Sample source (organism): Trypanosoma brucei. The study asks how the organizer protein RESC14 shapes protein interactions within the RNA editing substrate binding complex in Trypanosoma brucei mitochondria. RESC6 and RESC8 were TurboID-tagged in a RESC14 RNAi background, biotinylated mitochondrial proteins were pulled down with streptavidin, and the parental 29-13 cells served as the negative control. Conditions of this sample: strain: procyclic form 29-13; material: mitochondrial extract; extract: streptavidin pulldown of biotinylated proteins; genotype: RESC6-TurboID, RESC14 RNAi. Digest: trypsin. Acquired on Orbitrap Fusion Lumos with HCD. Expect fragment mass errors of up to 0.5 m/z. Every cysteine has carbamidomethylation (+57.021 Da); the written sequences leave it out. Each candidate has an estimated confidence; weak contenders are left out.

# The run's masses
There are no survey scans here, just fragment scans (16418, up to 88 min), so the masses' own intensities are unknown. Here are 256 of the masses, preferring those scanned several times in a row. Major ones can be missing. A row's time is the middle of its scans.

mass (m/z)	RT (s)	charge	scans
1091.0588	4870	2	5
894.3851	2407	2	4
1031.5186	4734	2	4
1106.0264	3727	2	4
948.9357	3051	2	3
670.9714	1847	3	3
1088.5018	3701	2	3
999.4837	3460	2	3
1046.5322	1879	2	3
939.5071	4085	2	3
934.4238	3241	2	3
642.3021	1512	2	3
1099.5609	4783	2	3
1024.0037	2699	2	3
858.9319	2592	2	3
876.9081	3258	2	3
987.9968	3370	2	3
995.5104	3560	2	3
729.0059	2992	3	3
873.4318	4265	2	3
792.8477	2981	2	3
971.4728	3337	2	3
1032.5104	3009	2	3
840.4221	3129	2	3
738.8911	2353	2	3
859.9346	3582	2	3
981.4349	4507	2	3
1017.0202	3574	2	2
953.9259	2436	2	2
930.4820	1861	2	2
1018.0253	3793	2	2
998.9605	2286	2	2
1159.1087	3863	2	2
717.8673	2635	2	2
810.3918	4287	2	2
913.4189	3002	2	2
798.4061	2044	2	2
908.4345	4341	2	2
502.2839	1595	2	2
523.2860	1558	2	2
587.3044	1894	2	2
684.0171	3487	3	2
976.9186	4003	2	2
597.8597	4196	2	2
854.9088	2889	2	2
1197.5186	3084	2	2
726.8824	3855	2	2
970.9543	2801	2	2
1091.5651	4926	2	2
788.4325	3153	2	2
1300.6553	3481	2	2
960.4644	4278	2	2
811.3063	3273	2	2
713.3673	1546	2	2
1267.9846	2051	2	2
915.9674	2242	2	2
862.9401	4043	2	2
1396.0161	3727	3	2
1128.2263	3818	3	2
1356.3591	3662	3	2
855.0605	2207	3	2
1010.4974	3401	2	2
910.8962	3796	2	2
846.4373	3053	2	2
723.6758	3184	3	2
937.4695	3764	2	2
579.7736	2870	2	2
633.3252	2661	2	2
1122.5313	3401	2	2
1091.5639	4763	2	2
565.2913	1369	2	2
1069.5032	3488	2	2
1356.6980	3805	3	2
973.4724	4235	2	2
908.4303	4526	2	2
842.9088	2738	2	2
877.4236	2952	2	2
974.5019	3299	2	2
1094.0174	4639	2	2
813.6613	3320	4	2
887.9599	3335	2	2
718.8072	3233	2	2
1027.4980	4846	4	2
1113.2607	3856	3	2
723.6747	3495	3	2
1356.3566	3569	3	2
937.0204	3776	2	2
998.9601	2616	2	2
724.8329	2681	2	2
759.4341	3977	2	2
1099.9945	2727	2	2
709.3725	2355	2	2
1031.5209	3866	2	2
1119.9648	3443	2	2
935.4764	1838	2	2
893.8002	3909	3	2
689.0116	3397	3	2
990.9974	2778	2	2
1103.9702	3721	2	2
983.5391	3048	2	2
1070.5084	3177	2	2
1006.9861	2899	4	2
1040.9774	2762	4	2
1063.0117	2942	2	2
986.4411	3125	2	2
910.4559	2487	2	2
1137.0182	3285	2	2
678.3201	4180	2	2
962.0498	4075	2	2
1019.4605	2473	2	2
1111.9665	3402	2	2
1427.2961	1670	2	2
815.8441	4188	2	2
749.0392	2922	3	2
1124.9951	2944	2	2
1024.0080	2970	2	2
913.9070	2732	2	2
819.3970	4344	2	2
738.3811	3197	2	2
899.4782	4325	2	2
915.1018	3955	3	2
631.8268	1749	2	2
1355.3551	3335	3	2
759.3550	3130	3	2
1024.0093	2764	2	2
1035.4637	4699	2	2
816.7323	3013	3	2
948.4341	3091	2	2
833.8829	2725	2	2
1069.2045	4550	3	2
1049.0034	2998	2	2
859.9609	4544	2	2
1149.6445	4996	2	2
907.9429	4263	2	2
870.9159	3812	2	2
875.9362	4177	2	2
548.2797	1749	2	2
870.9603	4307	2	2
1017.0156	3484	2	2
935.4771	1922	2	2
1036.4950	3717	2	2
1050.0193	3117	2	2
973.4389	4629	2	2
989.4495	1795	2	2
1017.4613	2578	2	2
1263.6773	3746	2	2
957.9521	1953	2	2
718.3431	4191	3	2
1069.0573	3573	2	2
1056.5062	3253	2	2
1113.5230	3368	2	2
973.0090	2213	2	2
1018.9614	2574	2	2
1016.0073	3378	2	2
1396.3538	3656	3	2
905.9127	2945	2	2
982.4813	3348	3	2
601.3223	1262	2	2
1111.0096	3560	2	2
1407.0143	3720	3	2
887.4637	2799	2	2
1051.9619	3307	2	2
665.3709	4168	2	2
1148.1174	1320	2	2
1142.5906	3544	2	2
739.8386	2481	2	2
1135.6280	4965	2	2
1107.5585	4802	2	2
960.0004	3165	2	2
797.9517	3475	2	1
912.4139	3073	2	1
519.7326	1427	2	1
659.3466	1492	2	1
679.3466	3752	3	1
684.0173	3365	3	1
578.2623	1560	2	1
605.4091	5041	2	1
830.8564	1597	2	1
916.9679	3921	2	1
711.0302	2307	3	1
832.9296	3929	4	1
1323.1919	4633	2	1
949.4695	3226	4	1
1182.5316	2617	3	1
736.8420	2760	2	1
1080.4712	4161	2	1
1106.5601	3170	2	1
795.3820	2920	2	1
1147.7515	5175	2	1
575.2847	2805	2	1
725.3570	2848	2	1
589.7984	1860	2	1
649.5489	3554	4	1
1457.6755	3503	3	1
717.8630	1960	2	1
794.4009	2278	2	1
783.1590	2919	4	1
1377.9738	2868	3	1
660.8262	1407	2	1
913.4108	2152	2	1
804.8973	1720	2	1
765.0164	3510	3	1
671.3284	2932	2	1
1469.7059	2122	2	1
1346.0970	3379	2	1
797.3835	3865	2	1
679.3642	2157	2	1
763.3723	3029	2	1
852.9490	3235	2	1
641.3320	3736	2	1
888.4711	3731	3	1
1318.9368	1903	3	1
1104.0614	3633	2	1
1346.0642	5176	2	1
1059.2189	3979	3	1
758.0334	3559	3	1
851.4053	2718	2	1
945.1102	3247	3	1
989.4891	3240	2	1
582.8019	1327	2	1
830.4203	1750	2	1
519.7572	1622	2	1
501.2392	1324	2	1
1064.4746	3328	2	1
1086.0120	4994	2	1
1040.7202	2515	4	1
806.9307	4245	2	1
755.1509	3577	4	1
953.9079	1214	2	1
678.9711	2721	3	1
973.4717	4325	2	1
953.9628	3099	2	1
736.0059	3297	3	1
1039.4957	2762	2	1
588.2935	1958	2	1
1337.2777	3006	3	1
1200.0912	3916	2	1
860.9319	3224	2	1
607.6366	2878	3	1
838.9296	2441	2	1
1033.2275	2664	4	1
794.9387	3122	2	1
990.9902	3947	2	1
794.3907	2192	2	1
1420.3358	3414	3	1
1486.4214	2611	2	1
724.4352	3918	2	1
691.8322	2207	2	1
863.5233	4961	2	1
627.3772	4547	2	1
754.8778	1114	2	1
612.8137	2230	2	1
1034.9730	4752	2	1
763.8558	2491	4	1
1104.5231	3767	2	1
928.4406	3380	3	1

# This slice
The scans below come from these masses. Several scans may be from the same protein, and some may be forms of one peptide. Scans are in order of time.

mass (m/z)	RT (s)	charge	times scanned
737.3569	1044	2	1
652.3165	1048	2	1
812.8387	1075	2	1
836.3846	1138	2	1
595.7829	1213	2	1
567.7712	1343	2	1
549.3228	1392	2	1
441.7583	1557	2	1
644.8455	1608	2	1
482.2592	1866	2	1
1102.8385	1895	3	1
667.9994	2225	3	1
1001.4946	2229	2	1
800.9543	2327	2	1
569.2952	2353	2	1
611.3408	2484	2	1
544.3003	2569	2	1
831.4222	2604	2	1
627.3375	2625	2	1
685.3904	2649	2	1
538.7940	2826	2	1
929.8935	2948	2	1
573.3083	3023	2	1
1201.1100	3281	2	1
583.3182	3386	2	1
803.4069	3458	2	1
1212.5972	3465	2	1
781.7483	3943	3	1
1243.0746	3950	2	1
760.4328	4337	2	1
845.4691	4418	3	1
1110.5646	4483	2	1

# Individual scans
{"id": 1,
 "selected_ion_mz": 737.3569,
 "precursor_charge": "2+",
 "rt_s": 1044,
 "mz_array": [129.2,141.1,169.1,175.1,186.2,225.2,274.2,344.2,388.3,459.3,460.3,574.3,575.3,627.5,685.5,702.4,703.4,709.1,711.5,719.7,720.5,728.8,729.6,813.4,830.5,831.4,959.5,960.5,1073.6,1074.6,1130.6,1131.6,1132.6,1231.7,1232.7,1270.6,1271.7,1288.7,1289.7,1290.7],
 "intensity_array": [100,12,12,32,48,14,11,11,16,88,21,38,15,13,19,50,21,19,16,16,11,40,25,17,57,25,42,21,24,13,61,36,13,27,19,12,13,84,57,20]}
Interpretation: GKGTGNEQQDANVR [very strong]
Source protein: Uncharacterized protein (Tb08.5H5.720, Q57UI2)
Marked peaks:
- 459.3: y_4
- 1288.7: y_12
- 1130.6: y_10
- 830.5: y_7
- 1289.7: y_12 isotope
- 702.4: y_6
- 186.2: b_2
- 959.5: y_8
- 728.8: parent-H2O++
- 574.3: y_5
- 1131.6: y_10 isotope
- 175.1: y_1
- 1231.7: y_11
- 831.4: y_7 isotope
- 1073.6: y_9
- 460.3: y_4 isotope
- 960.5: y_8 isotope
- 703.4: y_6 isotope
- 685.5: y_6-NH3
- 709.1: y_13++
- 1232.7: y_11 isotope
- 813.4: y_7-NH3
- 388.3: y_3
- 575.3: y_5 isotope
- 225.2: b_3-H2O
- 1074.6: y_9 isotope
- 1270.6: y_12-H2O
- 169.1: b_2-NH3
- 274.2: y_2
- 344.2: b_4

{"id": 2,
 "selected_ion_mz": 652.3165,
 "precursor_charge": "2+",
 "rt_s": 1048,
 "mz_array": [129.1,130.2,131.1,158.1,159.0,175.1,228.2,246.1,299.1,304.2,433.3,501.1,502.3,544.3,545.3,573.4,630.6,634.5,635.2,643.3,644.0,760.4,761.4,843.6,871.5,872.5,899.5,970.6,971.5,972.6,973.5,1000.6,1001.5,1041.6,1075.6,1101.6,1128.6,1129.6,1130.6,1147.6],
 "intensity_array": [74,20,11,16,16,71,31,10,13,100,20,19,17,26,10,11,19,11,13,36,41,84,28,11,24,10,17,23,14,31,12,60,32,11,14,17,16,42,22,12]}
Interpretation: ASSAARPTEEER [very strong]
Source protein: Uncharacterized protein (Tb08.5H5.720, Q57UI2)
Marked peaks:
- 304.2: y_2
- 760.4: y_6
- 175.1: y_1
- 1000.6: b_10
- 1129.6: b_11
- 643.3: parent-H2O++
- 1001.5: b_10 isotope
- 228.2: b_3-H2O
- 761.4: y_6 isotope
- 544.3: b_6
- 871.5: b_9
- 970.6: y_8-NH3
- 1130.6: b_11 isotope
- 433.3: y_3
- 1101.6: a_11
- 899.5: y_7-NH3
- 159.0: b_2
- 1128.6: y_10-NH3
- 158.1: y_1-NH3
- 971.5: y_8-NH3 isotope
- 299.1: b_4-H2O
- 1041.6: y_9-NH3
- 573.4: y_10++
- 246.1: b_3
- 872.5: b_9 isotope

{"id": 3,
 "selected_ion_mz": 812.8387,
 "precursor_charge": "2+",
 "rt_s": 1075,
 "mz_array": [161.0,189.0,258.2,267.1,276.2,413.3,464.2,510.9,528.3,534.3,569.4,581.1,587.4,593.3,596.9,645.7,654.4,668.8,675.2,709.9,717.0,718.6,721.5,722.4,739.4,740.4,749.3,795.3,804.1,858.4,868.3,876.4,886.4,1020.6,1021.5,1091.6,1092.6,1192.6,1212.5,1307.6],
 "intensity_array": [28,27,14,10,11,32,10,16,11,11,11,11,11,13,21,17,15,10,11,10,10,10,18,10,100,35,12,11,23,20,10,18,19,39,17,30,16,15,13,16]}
Interpretation: GMEDTAGSHPNDHEK [very strong]
Source protein: Uncharacterized protein (Tb08.5H5.720, Q57UI2)
Marked peaks:
- 739.4: y_6
- 1020.6: y_9
- 740.4: y_6 isotope
- 413.3: y_3
- 1091.6: y_10
- 161.0: a_2
- 189.0: b_2
- 804.1: parent-H2O++
- 596.9: y_11++
- 858.4: a_9 or y_7-H2O
- 886.4: b_9
- 876.4: y_7
- 1021.5: y_9 isotope
- 1092.6: y_10 isotope
- 510.9: y_9++
- 1307.6: y_12
- 1192.6: y_11
- 654.4: y_12++
- 258.2: y_2-H2O
- 1212.5: b_12
- 749.3: b_8
- 587.4: b_6-H2O
- 534.3: b_5
- 528.3: y_4
- 276.2: y_2
- 709.9: y_13-H2O++

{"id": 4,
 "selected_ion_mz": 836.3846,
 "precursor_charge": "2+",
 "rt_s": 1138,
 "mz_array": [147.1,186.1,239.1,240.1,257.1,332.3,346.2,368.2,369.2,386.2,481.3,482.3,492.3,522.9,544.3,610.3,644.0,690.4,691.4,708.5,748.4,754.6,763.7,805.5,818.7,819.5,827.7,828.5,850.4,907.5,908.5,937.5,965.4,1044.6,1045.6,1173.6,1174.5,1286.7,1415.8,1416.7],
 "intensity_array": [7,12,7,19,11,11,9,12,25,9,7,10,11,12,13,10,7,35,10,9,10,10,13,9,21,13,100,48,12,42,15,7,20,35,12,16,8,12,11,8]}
Interpretation: QQELEHGCPTCGKK [very strong]
Source protein: RNA editing complex protein MP63 (Tb10.6k15.2310, Q38AE3)
Marked peaks:
- 827.7: parent-H2O++
- 907.5: y_8
- 690.4: y_6
- 1044.6: y_9
- 369.2: b_3-NH3
- 965.4: b_8-NH3
- 240.1: b_2-NH3
- 1173.6: y_10
- 908.5: y_8 isotope
- 850.4: y_7
- 522.9: y_9++
- 368.2: b_3-H2O
- 1286.7: y_11
- 1045.6: y_9 isotope
- 257.1: b_2
- 1415.8: y_12
- 332.3: y_3
- 492.3: y_4
- 482.3: b_4-NH3
- 610.3: b_5-H2O
- 691.4: y_6 isotope
- 748.4: b_6-NH3
- 805.5: b_7-NH3
- 386.2: b_3
- 708.5: y_12++
- 1174.5: y_10 isotope
- 1416.7: y_12 isotope
- 481.3: b_4-H2O
- 239.1: b_2-H2O
- 644.0: y_11++
- 147.1: y_1

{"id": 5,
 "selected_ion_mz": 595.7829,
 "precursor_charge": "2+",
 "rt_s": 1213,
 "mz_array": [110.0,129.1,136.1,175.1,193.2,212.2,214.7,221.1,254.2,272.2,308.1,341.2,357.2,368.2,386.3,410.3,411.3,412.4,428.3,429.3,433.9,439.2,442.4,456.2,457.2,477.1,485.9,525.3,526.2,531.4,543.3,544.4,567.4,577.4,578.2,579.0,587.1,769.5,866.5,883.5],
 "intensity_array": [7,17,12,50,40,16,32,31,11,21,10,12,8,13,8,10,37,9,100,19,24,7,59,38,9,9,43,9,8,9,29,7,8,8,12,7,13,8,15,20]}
Interpretation: GYSPNEDPRR [very strong]
Source protein: DUF2779 domain-containing protein (Tb11.02.4660, Q384Y7)
Marked peaks:
- 428.3: y_3
- 442.4: y_7++
- 175.1: y_1
- 485.9: y_8++
- 193.2: a_2
- 411.3: y_3-NH3
- 221.1: b_2
- 543.3: y_4
- 883.5: y_7
- 429.3: y_3 isotope
- 866.5: y_7-NH3
- 587.1: parent-H2O++
- 136.1: Y immonium
- 410.3: y_3-H2O
- 308.1: b_3
- 412.4: y_3-NH3 isotope
- 525.3: y_4-H2O
- 567.4: y_9++
- 544.4: y_4 isotope

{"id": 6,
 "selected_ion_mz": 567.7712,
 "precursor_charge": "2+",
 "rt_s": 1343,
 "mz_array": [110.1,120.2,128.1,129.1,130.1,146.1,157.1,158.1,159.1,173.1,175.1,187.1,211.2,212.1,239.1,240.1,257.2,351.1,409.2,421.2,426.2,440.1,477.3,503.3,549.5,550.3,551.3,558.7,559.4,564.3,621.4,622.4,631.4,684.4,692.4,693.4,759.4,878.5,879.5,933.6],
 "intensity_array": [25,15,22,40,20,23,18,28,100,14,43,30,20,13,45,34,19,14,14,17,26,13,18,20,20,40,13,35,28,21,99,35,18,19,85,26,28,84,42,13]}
Interpretation: QQWAGSTSNR [very strong]
Source protein: DUF2779 domain-containing protein (Tb11.02.4660, Q384Y7)
Marked peaks:
- 159.1: W immonium
- 621.4: y_6
- 692.4: y_7
- 878.5: y_8
- 239.1: b_2-H2O
- 175.1: y_1
- 879.5: y_8 isotope
- 558.7: parent-H2O++
- 622.4: y_6 isotope
- 158.1: y_1-NH3
- 759.4: b_7
- 693.4: y_7 isotope
- 426.2: b_3-NH3
- 564.3: y_5
- 257.2: b_2
- 157.1: y_1-H2O
- 477.3: y_4

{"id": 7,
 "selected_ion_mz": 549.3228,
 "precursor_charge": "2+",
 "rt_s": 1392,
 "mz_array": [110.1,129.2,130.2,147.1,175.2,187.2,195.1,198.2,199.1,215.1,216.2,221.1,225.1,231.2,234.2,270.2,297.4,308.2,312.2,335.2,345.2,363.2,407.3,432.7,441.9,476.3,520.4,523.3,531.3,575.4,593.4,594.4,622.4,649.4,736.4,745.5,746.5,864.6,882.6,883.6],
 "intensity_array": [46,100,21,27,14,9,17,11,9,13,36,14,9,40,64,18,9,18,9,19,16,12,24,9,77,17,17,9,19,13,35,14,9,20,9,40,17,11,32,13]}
Interpretation: SKHGIVLESK [very strong]
Source protein: RNA editing complex protein MP63 (Tb10.6k15.2310, Q38AE3)
Marked peaks:
- 129.2: y_1-H2O
- 441.9: y_8++
- 234.2: y_2
- 110.1: H immonium
- 745.5: y_7
- 216.2: b_2
- 882.6: y_8
- 147.1: y_1
- 335.2: b_3-H2O
- 746.5: y_7 isotope
- 476.3: y_4
- 883.6: y_8 isotope
- 575.4: y_5
- 363.2: y_3
- 198.2: b_2-H2O
- 864.6: b_8
- 523.3: b_5
- 622.4: b_6

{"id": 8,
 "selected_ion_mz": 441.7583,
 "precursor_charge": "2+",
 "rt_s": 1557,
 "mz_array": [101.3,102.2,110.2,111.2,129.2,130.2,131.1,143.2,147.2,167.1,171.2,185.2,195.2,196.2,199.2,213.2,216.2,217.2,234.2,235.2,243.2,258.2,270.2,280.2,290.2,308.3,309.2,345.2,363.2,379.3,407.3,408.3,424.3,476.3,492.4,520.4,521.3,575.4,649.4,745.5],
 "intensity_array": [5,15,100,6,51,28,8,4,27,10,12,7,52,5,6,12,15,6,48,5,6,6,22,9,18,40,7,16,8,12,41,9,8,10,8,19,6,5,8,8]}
Relative to scan 7, the neutral mass is about 215.13 Da lighter. The peaks in common include that scan's y_1, y_2, y_3, y_4, y_5 and y_7. Shifted by that mass: that scan's b_5 to 308.3 (b_3 here), b_6 to 407.3 (b_4 here), b_8 to 649.4 (b_6 here).
Interpretation: HGIVLESK [very strong]
Source protein: RNA editing complex protein MP63 (Tb10.6k15.2310, Q38AE3)
Marked peaks:
- 195.2: b_2
- 129.2: y_1-H2O
- 234.2: y_2
- 407.3: b_4
- 308.3: b_3
- 147.2: y_1
- 520.4: b_5
- 290.2: b_3-H2O
- 216.2: y_2-H2O
- 379.3: a_4
- 476.3: y_4
- 167.1: a_2
- 408.3: b_4 isotope
- 280.2: a_3
- 492.4: a_5
- 745.5: y_7
- 363.2: y_3
- 649.4: b_6
- 521.3: b_5 isotope
- 575.4: y_5

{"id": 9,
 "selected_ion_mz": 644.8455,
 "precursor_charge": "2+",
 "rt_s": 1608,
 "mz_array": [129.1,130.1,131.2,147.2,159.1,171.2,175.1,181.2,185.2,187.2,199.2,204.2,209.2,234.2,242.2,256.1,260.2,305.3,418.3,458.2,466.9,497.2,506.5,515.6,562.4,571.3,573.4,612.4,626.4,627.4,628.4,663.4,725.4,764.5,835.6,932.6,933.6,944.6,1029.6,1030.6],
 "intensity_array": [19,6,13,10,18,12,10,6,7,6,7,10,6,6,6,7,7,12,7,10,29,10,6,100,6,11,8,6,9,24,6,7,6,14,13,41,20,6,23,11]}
Interpretation: SATPPATTGSITGK [very strong]
Source protein: Uncharacterized protein (Tb08.5H5.720, Q57UI2)
Marked peaks:
- 515.6: y_11++
- 932.6: y_10
- 466.9: y_10++
- 1029.6: y_11
- 933.6: y_10 isotope
- 129.1: y_1-H2O
- 159.1: b_2
- 764.5: y_8
- 131.2: a_2
- 835.6: y_9
- 305.3: y_3
- 1030.6: y_11 isotope
- 147.2: y_1
- 204.2: y_2
- 626.4: b_7
- 663.4: y_7
- 260.2: b_3
- 418.3: y_4
- 506.5: y_11-H2O++
- 187.2: y_2-NH3
- 242.2: b_3-H2O
- 562.4: y_6

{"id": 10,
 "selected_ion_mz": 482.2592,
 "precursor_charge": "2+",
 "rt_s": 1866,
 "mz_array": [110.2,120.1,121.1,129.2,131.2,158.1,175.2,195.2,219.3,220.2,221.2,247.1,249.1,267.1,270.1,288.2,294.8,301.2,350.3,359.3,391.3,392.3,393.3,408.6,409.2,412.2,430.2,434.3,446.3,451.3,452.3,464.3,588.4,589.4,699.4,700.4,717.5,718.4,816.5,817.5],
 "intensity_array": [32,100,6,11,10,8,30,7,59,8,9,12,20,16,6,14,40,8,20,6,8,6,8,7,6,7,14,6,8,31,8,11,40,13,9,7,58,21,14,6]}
Interpretation: FVEHYLR [very strong]
Source protein: Uncharacterized protein (Tb08.5H5.720, Q57UI2)
Marked peaks:
- 219.3: a_2
- 717.5: y_5
- 588.4: y_4
- 294.8: y_4++
- 110.2: H immonium
- 451.3: y_3
- 175.2: y_1
- 718.4: y_5 isotope
- 350.3: y_5-H2O++
- 816.5: y_6
- 288.2: y_2
- 589.4: y_4 isotope
- 247.1: b_2
- 699.4: y_5-H2O
- 452.3: y_3 isotope
- 158.1: y_1-NH3
- 359.3: y_5++
- 434.3: y_3-NH3
- 817.5: y_6 isotope

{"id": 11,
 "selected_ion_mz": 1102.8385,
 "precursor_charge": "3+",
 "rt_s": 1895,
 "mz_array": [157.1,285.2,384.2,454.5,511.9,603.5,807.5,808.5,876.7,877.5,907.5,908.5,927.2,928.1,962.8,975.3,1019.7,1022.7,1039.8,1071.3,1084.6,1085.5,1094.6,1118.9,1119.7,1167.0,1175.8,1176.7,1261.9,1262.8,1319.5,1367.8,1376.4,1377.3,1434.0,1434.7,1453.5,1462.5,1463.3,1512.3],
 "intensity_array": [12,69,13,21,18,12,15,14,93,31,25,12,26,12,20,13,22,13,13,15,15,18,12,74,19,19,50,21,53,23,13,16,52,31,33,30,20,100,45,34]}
Interpretation: VGQVGNGGDGDN[+0.9840]PTNATPSETEADDAHGLTRPR [very weak] or VGQVGNGGDGDNPTN[+0.9840]ATPSETEADDAHGLTRPR [very weak] or VGQVGN[+0.9840]GGDGDNPTNATPSETEADDAHGLTRPR [very weak]
Same sequence; the site is what is uncertain.
Source protein: Uncharacterized protein (Tb08.5H5.720, Q57UI2), if the peptide is right
Marked peaks for the leading candidate:
- 1462.5: y_29++
- 876.7: y_16++
- 1118.9: y_21++
- 285.2: b_3
- 1261.9: y_24++
- 1376.4: y_27++
- 1175.8: y_22++
- 1434.0: y_28++
- 927.2: y_17++
- 907.5: y_8
- 1019.7: y_19++
- 454.5: y_8++
- 962.8: y_18++
- 1167.0: y_22-H2O++
- 511.9: y_9++
- 1085.5: b_23++
- 1367.8: y_27-H2O++
- 1071.3: b_12
- 1022.7: y_9
- 975.3: y_29+++
- 384.2: b_4
- 1319.5: y_25++ or y_12-H2O
- 157.1: b_2
- 908.5: y_8 isotope

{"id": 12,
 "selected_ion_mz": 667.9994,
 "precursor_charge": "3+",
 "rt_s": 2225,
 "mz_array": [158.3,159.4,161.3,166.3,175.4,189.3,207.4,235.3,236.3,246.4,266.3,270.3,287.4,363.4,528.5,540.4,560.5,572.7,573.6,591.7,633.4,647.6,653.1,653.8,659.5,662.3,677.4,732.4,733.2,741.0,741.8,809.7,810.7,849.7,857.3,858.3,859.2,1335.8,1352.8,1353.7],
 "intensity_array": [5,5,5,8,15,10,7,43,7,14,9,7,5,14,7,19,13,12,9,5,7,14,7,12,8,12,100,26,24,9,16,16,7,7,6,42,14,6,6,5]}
Interpretation: TSVPHQPFYAGEDELRR [very strong]
Source protein: Uncharacterized protein (Tb03.25B21.124, Q57XJ6)
Marked peaks:
- 858.3: y_14++
- 540.4: y_13+++
- 809.7: y_13++
- 175.4: y_1
- 662.3: parent-H2O+++
- 572.7: y_14+++
- 189.3: b_2
- 741.0: y_12++
- 166.3: y_2++
- 270.3: b_3-H2O
- 633.4: b_6-NH3
- 1352.8: y_11
- 1335.8: y_11-NH3
- 287.4: y_4++
- 158.3: y_1-NH3
- 1353.7: y_11 isotope
- 161.3: a_2

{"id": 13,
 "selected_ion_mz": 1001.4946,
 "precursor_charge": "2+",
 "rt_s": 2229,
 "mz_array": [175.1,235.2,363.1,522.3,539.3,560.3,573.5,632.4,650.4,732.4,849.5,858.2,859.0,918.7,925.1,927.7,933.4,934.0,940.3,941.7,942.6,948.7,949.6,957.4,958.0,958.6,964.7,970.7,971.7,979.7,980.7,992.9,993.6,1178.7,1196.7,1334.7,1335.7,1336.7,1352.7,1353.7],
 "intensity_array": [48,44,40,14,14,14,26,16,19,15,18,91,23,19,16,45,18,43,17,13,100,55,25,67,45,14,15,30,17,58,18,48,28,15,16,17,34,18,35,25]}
Same neutral mass as scan 12, in a different charge state and at about the same time. Shared peaks include that scan's y_1, y_11 and y_14++.
Interpretation: TSVPHQPFYAGEDELRR [strong]
Source protein: Uncharacterized protein (Tb03.25B21.124, Q57XJ6)
Marked peaks:
- 858.2: y_14++
- 992.9: parent-H2O++
- 175.1: y_1
- 1352.7: y_11
- 573.5: y_4
- 1353.7: y_11 isotope
- 650.4: b_6
- 1334.7: y_11-H2O
- 632.4: b_6-H2O
- 522.3: b_5

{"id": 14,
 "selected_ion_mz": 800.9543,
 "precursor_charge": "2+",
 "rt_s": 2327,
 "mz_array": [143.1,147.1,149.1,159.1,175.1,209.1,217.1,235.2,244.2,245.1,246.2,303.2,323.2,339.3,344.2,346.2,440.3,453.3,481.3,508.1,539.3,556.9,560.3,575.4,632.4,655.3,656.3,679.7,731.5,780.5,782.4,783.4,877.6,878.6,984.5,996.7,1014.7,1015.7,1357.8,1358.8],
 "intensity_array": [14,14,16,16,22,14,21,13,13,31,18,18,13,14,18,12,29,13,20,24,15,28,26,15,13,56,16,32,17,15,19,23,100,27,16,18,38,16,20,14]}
Interpretation: AATPFVHPLQVHGVK [very strong]
Source protein: Paraflagellar rod component, putative (Tb11.01.5100, Q382I7)
Marked peaks:
- 877.6: y_8
- 1014.7: y_9
- 679.7: y_12++
- 440.3: y_4
- 878.6: y_8 isotope
- 508.1: y_9++
- 1357.8: y_12
- 303.2: y_3
- 246.2: y_2
- 1015.7: y_9 isotope
- 780.5: y_7
- 539.3: y_5
- 143.1: b_2
- 1358.8: y_12 isotope
- 147.1: y_1
- 244.2: b_3
- 323.2: b_4-H2O

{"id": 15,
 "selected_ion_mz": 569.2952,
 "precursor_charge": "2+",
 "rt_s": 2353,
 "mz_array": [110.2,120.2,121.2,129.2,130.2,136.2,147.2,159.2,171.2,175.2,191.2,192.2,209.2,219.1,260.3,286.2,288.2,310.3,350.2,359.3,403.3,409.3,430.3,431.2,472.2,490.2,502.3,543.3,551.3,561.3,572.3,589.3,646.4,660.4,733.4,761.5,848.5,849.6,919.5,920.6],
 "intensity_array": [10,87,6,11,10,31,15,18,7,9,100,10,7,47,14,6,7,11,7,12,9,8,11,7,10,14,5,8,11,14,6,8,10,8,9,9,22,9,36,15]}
Interpretation: AFASDTDAVLK [very strong]
Source protein: DUF2779 domain-containing protein (Tb11.02.4660, Q384Y7)
Marked peaks:
- 191.2: a_2
- 120.2: F immonium
- 219.1: b_2
- 919.5: y_9
- 848.5: y_8
- 920.6: y_9 isotope
- 147.2: y_1
- 260.3: y_2
- 359.3: b_4-H2O or y_3
- 129.2: y_1-H2O
- 430.3: y_4
- 646.4: y_6
- 849.6: y_8 isotope
- 761.5: y_7

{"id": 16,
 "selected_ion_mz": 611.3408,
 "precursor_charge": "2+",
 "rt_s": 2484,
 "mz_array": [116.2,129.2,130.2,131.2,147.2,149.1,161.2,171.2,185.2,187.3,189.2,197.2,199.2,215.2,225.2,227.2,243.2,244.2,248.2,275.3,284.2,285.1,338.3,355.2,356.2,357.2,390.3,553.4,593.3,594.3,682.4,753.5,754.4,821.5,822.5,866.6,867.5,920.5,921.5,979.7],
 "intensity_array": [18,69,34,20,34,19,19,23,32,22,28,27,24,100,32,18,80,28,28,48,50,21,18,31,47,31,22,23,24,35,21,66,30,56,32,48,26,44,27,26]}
Interpretation: ELLLAEYDKK [very strong]
Source protein: Uncharacterized protein (Tb08.5H5.720, Q57UI2)
Marked peaks:
- 215.2: a_2
- 243.2: b_2
- 129.2: y_1-H2O
- 753.5: y_6
- 275.3: y_2
- 866.6: y_7
- 356.2: b_3
- 147.2: y_1
- 225.2: b_2-H2O
- 754.4: y_6 isotope
- 979.7: y_8
- 867.5: y_7 isotope
- 553.4: y_4
- 390.3: y_3
- 682.4: y_5
- 338.3: b_3-H2O

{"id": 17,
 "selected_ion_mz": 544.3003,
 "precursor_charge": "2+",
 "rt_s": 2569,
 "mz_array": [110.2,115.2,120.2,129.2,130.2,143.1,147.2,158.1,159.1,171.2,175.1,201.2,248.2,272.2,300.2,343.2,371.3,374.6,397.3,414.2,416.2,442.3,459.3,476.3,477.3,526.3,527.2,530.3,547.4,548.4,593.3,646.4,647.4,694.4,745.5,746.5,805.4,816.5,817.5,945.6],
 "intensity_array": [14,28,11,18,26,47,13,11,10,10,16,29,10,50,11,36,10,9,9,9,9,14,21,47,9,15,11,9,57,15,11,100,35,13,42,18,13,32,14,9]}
Interpretation: AAEAVVAPFGR [very strong]
Source protein: Uncharacterized protein (Tb08.5H5.720, Q57UI2)
Marked peaks:
- 646.4: y_6
- 547.4: y_5
- 272.2: b_3
- 476.3: y_4
- 143.1: b_2
- 745.5: y_7
- 343.2: b_4
- 647.4: y_6 isotope
- 816.5: y_8
- 115.2: a_2
- 459.3: y_4-NH3
- 746.5: y_7 isotope
- 175.1: y_1
- 548.4: y_5 isotope
- 442.3: b_5
- 817.5: y_8 isotope
- 120.2: F immonium
- 158.1: y_1-NH3
- 530.3: y_5-NH3
- 477.3: y_4 isotope
- 945.6: y_9

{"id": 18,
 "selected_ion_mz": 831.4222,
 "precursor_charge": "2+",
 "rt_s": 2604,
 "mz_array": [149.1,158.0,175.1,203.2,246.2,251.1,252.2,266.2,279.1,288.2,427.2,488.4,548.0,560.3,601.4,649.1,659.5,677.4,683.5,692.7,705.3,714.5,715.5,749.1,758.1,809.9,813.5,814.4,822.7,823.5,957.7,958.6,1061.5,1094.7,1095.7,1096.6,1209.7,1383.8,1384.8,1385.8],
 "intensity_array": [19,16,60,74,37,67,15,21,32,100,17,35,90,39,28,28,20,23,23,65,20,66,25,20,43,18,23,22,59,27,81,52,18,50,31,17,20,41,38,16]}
Interpretation: FMSSDHKDLIAELR [very strong]
Source protein: Uncharacterized protein (Tb03.25B21.124, Q57XJ6)
Marked peaks:
- 288.2: y_2
- 548.0: y_9++
- 957.7: y_8
- 251.1: a_2
- 714.5: y_6
- 692.7: y_12++
- 175.1: y_1
- 822.7: parent-H2O++
- 958.6: y_8 isotope
- 1094.7: y_9
- 758.1: y_13++
- 1383.8: y_12
- 1384.8: y_12 isotope
- 488.4: y_4
- 279.1: b_2
- 1095.7: y_9 isotope
- 601.4: y_5
- 649.1: y_11++
- 715.5: y_6 isotope
- 683.5: y_12-H2O++
- 677.4: a_6
- 1209.7: y_10
- 705.3: b_6
- 749.1: y_13-H2O++
- 1061.5: b_9

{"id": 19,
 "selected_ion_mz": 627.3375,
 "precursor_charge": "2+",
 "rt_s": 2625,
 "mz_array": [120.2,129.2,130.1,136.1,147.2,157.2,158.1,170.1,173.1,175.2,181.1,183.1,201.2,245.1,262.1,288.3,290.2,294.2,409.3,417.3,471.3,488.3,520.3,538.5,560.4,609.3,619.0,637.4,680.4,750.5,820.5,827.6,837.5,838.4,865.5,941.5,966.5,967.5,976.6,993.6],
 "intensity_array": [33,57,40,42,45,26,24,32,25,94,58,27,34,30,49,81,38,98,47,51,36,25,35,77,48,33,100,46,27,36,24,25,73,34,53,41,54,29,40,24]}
Interpretation: RALFYADELR [strong]
Source protein: Uncharacterized protein (Tb08.5H5.720, Q57UI2)
Marked peaks:
- 175.2: y_1
- 288.3: y_2
- 837.5: b_7
- 129.2: a_1
- 966.5: b_8
- 417.3: y_3
- 136.1: Y immonium
- 471.3: b_4-NH3
- 838.4: b_7 isotope
- 120.2: F immonium
- 967.5: b_8 isotope
- 157.2: y_1-H2O
- 488.3: b_4
- 820.5: b_7-NH3

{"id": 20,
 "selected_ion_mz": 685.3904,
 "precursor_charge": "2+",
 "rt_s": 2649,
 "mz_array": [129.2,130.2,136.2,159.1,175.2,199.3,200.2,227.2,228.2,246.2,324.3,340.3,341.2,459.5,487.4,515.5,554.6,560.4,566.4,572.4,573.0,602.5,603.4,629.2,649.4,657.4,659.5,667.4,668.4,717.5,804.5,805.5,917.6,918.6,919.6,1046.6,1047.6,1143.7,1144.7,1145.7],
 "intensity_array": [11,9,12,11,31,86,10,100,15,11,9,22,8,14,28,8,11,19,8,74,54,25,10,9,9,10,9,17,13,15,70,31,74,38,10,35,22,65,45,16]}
Interpretation: ILPEISDDALKR [very strong]
Source protein: Uncharacterized protein (Tb03.25B21.124, Q57XJ6)
Marked peaks:
- 227.2: b_2
- 199.3: a_2
- 572.4: y_10++
- 917.6: y_8
- 804.5: y_7
- 1143.7: y_10
- 1144.7: y_10 isotope
- 918.6: y_8 isotope
- 1046.6: y_9
- 805.5: y_7 isotope
- 175.2: y_1
- 487.4: y_4
- 602.5: y_5
- 1047.6: y_9 isotope
- 717.5: y_6
- 459.5: y_8++
- 603.4: y_5 isotope
- 324.3: b_3
- 629.2: y_11++
- 566.4: b_5

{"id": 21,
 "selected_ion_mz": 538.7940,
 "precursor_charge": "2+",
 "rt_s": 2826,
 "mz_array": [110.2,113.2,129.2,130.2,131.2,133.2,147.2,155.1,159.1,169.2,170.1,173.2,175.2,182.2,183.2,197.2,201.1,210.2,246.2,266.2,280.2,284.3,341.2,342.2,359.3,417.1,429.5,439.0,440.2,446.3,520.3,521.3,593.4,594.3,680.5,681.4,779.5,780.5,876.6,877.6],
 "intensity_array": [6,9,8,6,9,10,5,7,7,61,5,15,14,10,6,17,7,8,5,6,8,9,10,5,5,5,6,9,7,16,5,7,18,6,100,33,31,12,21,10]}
Interpretation: EAPVSFSLAR [very strong]
Source protein: Uncharacterized protein (Tb08.5H5.720, Q57UI2)
Marked peaks:
- 680.5: y_6
- 681.4: y_6 isotope
- 779.5: y_7
- 876.6: y_8
- 593.4: y_5
- 446.3: y_4
- 173.2: a_2
- 175.2: y_1
- 780.5: y_7 isotope
- 877.6: y_8 isotope
- 439.0: y_8++
- 280.2: b_3-H2O
- 201.1: b_2
- 594.3: y_5 isotope
- 359.3: y_3
- 246.2: y_2

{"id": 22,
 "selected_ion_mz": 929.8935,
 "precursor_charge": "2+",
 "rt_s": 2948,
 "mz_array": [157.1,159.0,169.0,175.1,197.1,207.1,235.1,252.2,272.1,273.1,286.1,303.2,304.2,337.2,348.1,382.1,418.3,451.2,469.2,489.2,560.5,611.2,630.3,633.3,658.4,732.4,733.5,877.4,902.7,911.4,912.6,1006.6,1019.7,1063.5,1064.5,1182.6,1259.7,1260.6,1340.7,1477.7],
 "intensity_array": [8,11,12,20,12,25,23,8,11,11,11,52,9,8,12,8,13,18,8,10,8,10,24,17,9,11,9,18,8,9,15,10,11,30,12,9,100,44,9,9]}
Interpretation: AYFSMPVGECSPDDQR [very strong]
Source protein: Uncharacterized protein (Tb08.5H5.720, Q57UI2)
Marked peaks:
- 1259.7: y_11
- 303.2: y_2
- 1260.6: y_11 isotope
- 1063.5: y_9
- 207.1: a_2
- 630.3: y_5
- 235.1: b_2
- 175.1: y_1
- 451.2: b_4-H2O
- 877.4: y_7
- 418.3: y_3
- 1064.5: y_9 isotope
- 286.1: y_2-NH3
- 1006.6: y_8
- 1477.7: y_13
- 469.2: b_4
- 157.1: y_1-H2O

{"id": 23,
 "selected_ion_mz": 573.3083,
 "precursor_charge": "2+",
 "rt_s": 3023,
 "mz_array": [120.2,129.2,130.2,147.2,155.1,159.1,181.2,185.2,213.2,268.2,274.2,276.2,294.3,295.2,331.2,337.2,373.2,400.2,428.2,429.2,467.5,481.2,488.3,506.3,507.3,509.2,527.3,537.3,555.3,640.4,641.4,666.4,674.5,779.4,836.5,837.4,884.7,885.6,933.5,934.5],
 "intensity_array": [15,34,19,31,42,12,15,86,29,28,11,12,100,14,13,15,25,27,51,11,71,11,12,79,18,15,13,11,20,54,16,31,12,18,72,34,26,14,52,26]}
Interpretation: VLPGLCPDFK [very strong]
Source protein: DUF2779 domain-containing protein (Tb11.02.4660, Q384Y7)
Marked peaks:
- 294.3: y_2
- 185.2: a_2
- 506.3: y_4
- 836.5: y_7
- 467.5: y_8++
- 640.4: b_6
- 933.5: y_8
- 129.2: y_1-H2O
- 837.4: y_7 isotope
- 666.4: y_5
- 147.2: y_1
- 213.2: b_2
- 934.5: y_8 isotope
- 779.4: y_6
- 507.3: y_4 isotope
- 641.4: b_6 isotope
- 120.2: F immonium
- 276.2: y_2-H2O
- 488.3: y_4-H2O

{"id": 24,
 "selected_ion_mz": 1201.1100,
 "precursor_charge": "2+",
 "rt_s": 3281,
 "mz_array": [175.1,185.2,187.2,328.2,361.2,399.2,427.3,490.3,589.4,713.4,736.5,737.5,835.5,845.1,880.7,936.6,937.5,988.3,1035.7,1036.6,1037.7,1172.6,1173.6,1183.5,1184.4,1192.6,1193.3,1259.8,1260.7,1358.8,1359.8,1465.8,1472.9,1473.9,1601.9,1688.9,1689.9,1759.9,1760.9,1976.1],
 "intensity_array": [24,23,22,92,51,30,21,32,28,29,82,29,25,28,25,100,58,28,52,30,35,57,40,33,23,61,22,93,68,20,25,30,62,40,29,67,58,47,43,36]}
Interpretation: VLDVSQASENVSHVTVFVEGER [very strong]
Source protein: RNA editing complex protein MP63 (Tb10.6k15.2310, Q38AE3)
Marked peaks:
- 936.6: y_8
- 1259.8: y_11
- 328.2: b_3
- 736.5: y_6
- 1260.7: y_11 isotope
- 1688.9: y_15
- 1472.9: y_13
- 1192.6: parent-H2O++
- 1689.9: y_15 isotope
- 937.5: y_8 isotope
- 1172.6: y_10
- 1035.7: y_9
- 361.2: y_3
- 1759.9: y_16
- 1760.9: y_16 isotope
- 1473.9: y_13 isotope
- 1173.6: y_10 isotope
- 1037.7: y_19++
- 490.3: y_4
- 1036.6: y_9 isotope
- 1465.8: b_14
- 713.4: b_7
- 1601.9: y_14
- 737.5: y_6 isotope
- 845.1: y_15++
- 589.4: y_5
- 988.3: y_18++
- 835.5: y_7
- 880.7: y_16++
- 175.1: y_1
- 185.2: a_2
- 427.3: b_4
- 1358.8: y_12

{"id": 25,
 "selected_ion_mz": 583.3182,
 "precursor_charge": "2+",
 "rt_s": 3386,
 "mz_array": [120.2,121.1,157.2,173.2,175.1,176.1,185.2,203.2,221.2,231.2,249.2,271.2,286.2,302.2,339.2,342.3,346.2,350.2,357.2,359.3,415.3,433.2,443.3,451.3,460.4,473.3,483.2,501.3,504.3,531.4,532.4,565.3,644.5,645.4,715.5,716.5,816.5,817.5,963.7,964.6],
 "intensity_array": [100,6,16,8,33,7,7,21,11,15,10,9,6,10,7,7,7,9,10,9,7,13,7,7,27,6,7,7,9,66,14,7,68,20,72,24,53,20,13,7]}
Interpretation: SDFTALATALR [very strong]
Source protein: Uncharacterized protein (Tb08.5H5.720, Q57UI2)
Marked peaks:
- 120.2: F immonium
- 715.5: y_7
- 644.5: y_6
- 531.4: y_5
- 816.5: y_8
- 175.1: y_1 or a_2
- 460.4: y_4
- 716.5: y_7 isotope
- 203.2: b_2
- 817.5: y_8 isotope
- 645.4: y_6 isotope
- 157.2: y_1-H2O
- 532.4: y_5 isotope
- 433.2: b_4-H2O
- 963.7: y_9
- 350.2: b_3
- 271.2: y_2-NH3
- 359.3: y_3
- 504.3: b_5-H2O
- 964.6: y_9 isotope
- 443.3: y_4-NH3
- 185.2: b_2-H2O
- 451.3: b_4
- 342.3: y_3-NH3
- 473.3: y_9-H2O++

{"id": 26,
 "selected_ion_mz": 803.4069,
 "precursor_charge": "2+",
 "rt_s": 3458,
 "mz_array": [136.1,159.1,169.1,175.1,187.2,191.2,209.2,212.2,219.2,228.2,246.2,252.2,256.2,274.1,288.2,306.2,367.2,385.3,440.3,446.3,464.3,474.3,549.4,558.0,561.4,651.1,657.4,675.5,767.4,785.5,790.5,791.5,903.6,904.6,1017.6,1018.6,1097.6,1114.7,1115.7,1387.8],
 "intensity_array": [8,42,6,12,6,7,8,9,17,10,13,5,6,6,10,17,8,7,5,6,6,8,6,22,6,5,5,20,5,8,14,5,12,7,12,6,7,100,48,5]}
Interpretation: FASWPNLDNSSVLR [very strong]
Source protein: Uncharacterized protein (Tb08.5H5.720, Q57UI2)
Marked peaks:
- 1114.7: y_10
- 1115.7: y_10 isotope
- 159.1: W immonium
- 558.0: y_10++
- 675.5: y_6
- 306.2: b_3
- 219.2: b_2
- 790.5: y_7
- 903.6: y_8
- 175.1: y_1
- 1017.6: y_9
- 288.2: b_3-H2O or y_2
- 904.6: y_8 isotope
- 191.2: a_2
- 1097.6: y_10-NH3
- 1018.6: y_9 isotope
- 464.3: a_4
- 791.5: y_7 isotope
- 1387.8: y_12
- 657.4: y_6-H2O
- 651.1: y_11++

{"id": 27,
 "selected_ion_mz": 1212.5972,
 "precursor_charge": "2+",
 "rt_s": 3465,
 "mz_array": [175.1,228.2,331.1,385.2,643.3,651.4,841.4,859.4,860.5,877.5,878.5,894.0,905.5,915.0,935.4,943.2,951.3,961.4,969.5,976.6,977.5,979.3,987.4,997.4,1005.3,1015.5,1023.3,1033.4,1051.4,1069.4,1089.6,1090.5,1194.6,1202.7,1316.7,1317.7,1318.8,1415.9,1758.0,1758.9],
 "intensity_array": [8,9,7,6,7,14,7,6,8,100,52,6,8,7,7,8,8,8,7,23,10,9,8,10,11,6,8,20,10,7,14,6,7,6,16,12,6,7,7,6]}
Interpretation: MAQSFTGGNNVNLLVPEGQFGSR at M+1 [strong]
Source protein: DNA topoisomerase 2 (TOP2, P12531)
Marked peaks:
- 877.5: y_8
- 878.5: y_8 isotope
- 976.6: y_9
- 1316.7: y_12 or b_13-H2O
- 651.4: y_6
- 1089.6: y_10
- 977.5: y_9 isotope
- 860.5: y_8-NH3
- 1758.0: y_17
- 331.1: b_3
- 1415.9: y_13
- 1758.9: y_17 isotope
- 1202.7: y_11
- 859.4: y_8-H2O

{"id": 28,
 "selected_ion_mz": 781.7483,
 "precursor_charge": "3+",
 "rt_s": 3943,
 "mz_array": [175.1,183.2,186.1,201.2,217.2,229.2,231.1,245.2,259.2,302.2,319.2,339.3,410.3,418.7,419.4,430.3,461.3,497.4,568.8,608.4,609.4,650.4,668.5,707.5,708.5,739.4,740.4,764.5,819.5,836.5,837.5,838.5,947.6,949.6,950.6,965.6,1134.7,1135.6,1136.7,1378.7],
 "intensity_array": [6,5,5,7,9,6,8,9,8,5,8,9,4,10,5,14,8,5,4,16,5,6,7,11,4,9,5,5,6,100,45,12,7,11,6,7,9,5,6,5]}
Interpretation: EEPLKAPVTPFGQLPMFGQTR [very strong]
Source protein: RNA editing complex protein MP63 (Tb10.6k15.2310, Q38AE3)
Marked peaks:
- 836.5: y_7
- 837.5: y_7 isotope
- 608.4: y_5
- 949.6: y_8
- 418.7: y_7++
- 1134.7: y_10
- 739.4: y_6
- 259.2: b_2
- 461.3: y_4
- 947.6: b_9-H2O
- 965.6: b_9
- 668.5: b_6
- 950.6: y_8 isotope
- 650.4: b_6-H2O
- 175.1: y_1
- 819.5: y_7-NH3
- 609.4: y_5 isotope
- 1135.6: y_10 isotope
- 1378.7: y_12

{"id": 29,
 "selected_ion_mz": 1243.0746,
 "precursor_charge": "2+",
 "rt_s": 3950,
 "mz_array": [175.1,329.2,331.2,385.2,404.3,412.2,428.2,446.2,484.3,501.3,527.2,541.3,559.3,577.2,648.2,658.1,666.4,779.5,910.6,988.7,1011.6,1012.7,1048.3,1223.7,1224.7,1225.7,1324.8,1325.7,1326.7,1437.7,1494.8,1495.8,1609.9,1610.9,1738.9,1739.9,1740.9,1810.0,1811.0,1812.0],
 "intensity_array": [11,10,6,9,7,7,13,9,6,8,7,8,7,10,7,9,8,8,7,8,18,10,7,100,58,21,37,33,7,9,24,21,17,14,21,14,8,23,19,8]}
Interpretation: MSEGGDVAEDGLTPDTMLNTLYR [very strong]
Source protein: Uncharacterized protein (Tb08.5H5.720, Q57UI2)
Marked peaks:
- 1223.7: y_10
- 1224.7: y_10 isotope
- 1324.8: y_11
- 1325.7: y_11 isotope
- 1494.8: y_13
- 1810.0: y_16
- 1495.8: y_13 isotope
- 1738.9: y_15
- 1811.0: y_16 isotope
- 1011.6: y_8
- 1609.9: y_14
- 1739.9: y_15 isotope
- 1610.9: y_14 isotope
- 175.1: y_1
- 577.2: b_6
- 1437.7: y_12
- 666.4: y_5
- 779.5: y_6
- 1048.3: b_11
- 559.3: b_6-H2O
- 910.6: y_7
- 648.2: a_7
- 331.2: b_3-NH3

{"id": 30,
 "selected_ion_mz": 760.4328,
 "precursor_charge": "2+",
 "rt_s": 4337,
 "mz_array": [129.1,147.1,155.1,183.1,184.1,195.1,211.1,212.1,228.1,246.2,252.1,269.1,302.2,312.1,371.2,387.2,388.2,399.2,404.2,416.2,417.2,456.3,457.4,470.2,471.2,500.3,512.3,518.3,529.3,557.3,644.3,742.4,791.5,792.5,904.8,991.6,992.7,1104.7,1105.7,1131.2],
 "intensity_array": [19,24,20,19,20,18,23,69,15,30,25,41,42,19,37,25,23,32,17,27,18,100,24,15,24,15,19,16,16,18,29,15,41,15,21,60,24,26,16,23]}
Interpretation: NPGFISIFSTPIVK [very strong]
Source protein: DNA topoisomerase 2 (TOP2, P12531)
Marked peaks:
- 456.3: y_4
- 212.1: b_2
- 991.6: y_9
- 269.1: b_3
- 791.5: y_7
- 399.2: b_4-NH3
- 246.2: y_2
- 644.3: y_6
- 416.2: b_4
- 1104.7: y_10
- 252.1: b_3-NH3
- 387.2: y_7-H2O++
- 147.1: y_1
- 457.4: y_4 isotope
- 992.7: y_9 isotope
- 184.1: a_2
- 129.1: y_1-H2O
- 512.3: b_5-NH3
- 195.1: b_2-NH3
- 557.3: y_5
- 1105.7: y_10 isotope
- 529.3: b_5
- 792.5: y_7 isotope
- 228.1: y_2-H2O

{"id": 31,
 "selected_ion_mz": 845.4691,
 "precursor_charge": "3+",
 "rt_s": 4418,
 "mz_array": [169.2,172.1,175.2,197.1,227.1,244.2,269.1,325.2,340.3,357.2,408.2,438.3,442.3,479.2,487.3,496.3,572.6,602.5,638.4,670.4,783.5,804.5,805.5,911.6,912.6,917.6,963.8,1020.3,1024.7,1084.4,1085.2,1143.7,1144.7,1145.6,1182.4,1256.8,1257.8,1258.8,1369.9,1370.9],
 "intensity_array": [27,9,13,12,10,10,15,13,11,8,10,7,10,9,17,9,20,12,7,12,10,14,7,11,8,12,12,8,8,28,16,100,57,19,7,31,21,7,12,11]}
Against scan 20, the neutral mass is about 1164.62 Da heavier. The peaks in common include scan 20's y_1, y_4, y_5, y_7, y_8, y_10 and y_10++.
Interpretation: GNPVGAIAEIDKILPEISDDALKR [very strong]
Source protein: Uncharacterized protein (Tb03.25B21.124, Q57XJ6)
Marked peaks:
- 1143.7: y_10
- 1144.7: y_10 isotope
- 1256.8: y_11
- 1084.4: y_20++
- 1257.8: y_11 isotope
- 572.6: y_10++
- 487.3: y_4
- 269.1: b_3
- 804.5: y_7
- 175.2: y_1
- 917.6: y_8
- 963.8: y_17++
- 602.5: y_5
- 1369.9: y_12
- 340.3: a_4
- 1370.9: y_12 isotope
- 408.2: b_5-NH3
- 496.3: b_6
- 172.1: b_2
- 479.2: b_6-NH3
- 1020.3: y_18++
- 1024.7: b_20++
- 805.5: y_7 isotope
- 1182.4: y_22++

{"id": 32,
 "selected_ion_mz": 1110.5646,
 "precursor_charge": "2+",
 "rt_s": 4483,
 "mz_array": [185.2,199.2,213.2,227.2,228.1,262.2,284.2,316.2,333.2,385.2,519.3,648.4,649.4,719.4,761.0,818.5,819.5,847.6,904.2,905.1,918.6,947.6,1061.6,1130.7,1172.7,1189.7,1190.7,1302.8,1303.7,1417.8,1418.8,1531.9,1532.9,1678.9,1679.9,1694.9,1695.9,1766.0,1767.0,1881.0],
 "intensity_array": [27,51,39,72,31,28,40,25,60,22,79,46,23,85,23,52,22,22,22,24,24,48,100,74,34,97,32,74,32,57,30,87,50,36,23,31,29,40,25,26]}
Interpretation: LLLDSFNDLQNEVAESVASR [very strong]
Source protein: Uncharacterized protein (Tb08.5H5.720, Q57UI2)
Marked peaks:
- 1061.6: y_10
- 1189.7: y_11
- 1531.9: y_14
- 719.4: y_7
- 519.3: y_5
- 1302.8: y_12
- 227.2: b_2
- 333.2: y_3
- 1417.8: y_13
- 818.5: y_8
- 199.2: a_2
- 1532.9: y_14 isotope
- 947.6: y_9
- 648.4: y_6
- 1766.0: y_16
- 1678.9: y_15
- 1303.7: y_12 isotope
- 1190.7: y_11 isotope
- 1418.8: y_13 isotope
- 262.2: y_2
- 1881.0: y_17
- 316.2: y_3-NH3
- 1767.0: y_16 isotope
- 918.6: b_8
- 1679.9: y_15 isotope
- 649.4: y_6 isotope
- 819.5: y_8 isotope

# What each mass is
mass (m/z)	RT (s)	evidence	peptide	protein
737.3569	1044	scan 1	GKGTGNEQQDANVR	Tb08.5H5.720
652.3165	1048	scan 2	ASSAARPTEEER	Tb08.5H5.720
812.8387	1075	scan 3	GMEDTAGSHPNDHEK	Tb08.5H5.720
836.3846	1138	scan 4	QQELEHGCPTCGKK	RNA editing complex protein MP63 (Q38AE3)
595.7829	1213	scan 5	GYSPNEDPRR	DUF2779 domain-containing protein (Q384Y7)
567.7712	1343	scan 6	QQWAGSTSNR	DUF2779 domain-containing protein (Q384Y7)
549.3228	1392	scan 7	SKHGIVLESK	RNA editing complex protein MP63 (Q38AE3)
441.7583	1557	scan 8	HGIVLESK	RNA editing complex protein MP63 (Q38AE3)
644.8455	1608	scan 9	SATPPATTGSITGK	Tb08.5H5.720
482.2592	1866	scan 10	FVEHYLR	Tb08.5H5.720
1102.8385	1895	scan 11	VGQVGNGGDGDN[+0.9840]PTNATPSETEADDAHGLTRPR (only a guess)	Tb08.5H5.720, if the peptide is right
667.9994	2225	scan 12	TSVPHQPFYAGEDELRR	Tb03.25B21.124
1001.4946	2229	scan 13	TSVPHQPFYAGEDELRR	Tb03.25B21.124
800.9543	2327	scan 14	AATPFVHPLQVHGVK	Paraflagellar rod component, putative (Q382I7)
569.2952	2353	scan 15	AFASDTDAVLK	DUF2779 domain-containing protein (Q384Y7)
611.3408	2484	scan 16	ELLLAEYDKK	Tb08.5H5.720
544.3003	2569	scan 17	AAEAVVAPFGR	Tb08.5H5.720
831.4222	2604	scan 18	FMSSDHKDLIAELR	Tb03.25B21.124
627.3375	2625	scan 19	RALFYADELR	Tb08.5H5.720
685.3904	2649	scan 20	ILPEISDDALKR	Tb03.25B21.124
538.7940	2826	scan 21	EAPVSFSLAR	Tb08.5H5.720
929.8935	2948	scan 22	AYFSMPVGECSPDDQR	Tb08.5H5.720
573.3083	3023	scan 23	VLPGLCPDFK	DUF2779 domain-containing protein (Q384Y7)
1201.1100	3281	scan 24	VLDVSQASENVSHVTVFVEGER	RNA editing complex protein MP63 (Q38AE3)
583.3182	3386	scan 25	SDFTALATALR	Tb08.5H5.720
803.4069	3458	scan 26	FASWPNLDNSSVLR	Tb08.5H5.720
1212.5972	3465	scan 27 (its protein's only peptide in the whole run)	MAQSFTGGNNVNLLVPEGQFGSR at M+1	TOP2 (rests on one peptide)
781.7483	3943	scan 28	EEPLKAPVTPFGQLPMFGQTR	RNA editing complex protein MP63 (Q38AE3)
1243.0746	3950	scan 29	MSEGGDVAEDGLTPDTMLNTLYR	Tb08.5H5.720
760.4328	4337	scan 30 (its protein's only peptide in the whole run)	NPGFISIFSTPIVK	TOP2 (rests on one peptide)
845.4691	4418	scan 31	GNPVGAIAEIDKILPEISDDALKR	Tb03.25B21.124
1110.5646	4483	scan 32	LLLDSFNDLQNEVAESVASR	Tb08.5H5.720

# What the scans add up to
- Scans 1, 2, 3, 9, 10, 16, 17, 19, 21, 22, 25, 26, 29 and 32: 14 peptides of Uncharacterized protein (Tb08.5H5.720, Q57UI2). These scans cover residues 70-79, 108-119, 159-169, 255-277, 980-993, 1157-1163, 1382-1397, 1578-1588, 1649-1668, 1898-1912, 2168-2181, 2245-2254, 2271-2280 and 2669-2682 of its 2880 residues. Scan 11 may belong here too.
- Scans 4, 7, 8, 24 and 28: 5 peptides of RNA editing complex protein MP63 (Tb10.6k15.2310, Q38AE3). These scans cover residues 272-292, 403-416, 429-438 and 499-520 of its 587 residues.
- Scans 5, 6, 15 and 23: 4 peptides of DUF2779 domain-containing protein (Tb11.02.4660, Q384Y7). These scans cover residues 391-400, 446-456, 670-679 and 814-823 of its 967 residues.
- Scans 12, 13, 18, 20 and 31: 4 peptides of Uncharacterized protein (Tb03.25B21.124, Q57XJ6). These scans cover residues 75-98 and 323-353 of its 483 residues.
- Scans 27 and 30: 2 peptides of DNA topoisomerase 2 (TOP2, P12531). These scans cover residues 542-555 and 737-759 of its 1221 residues.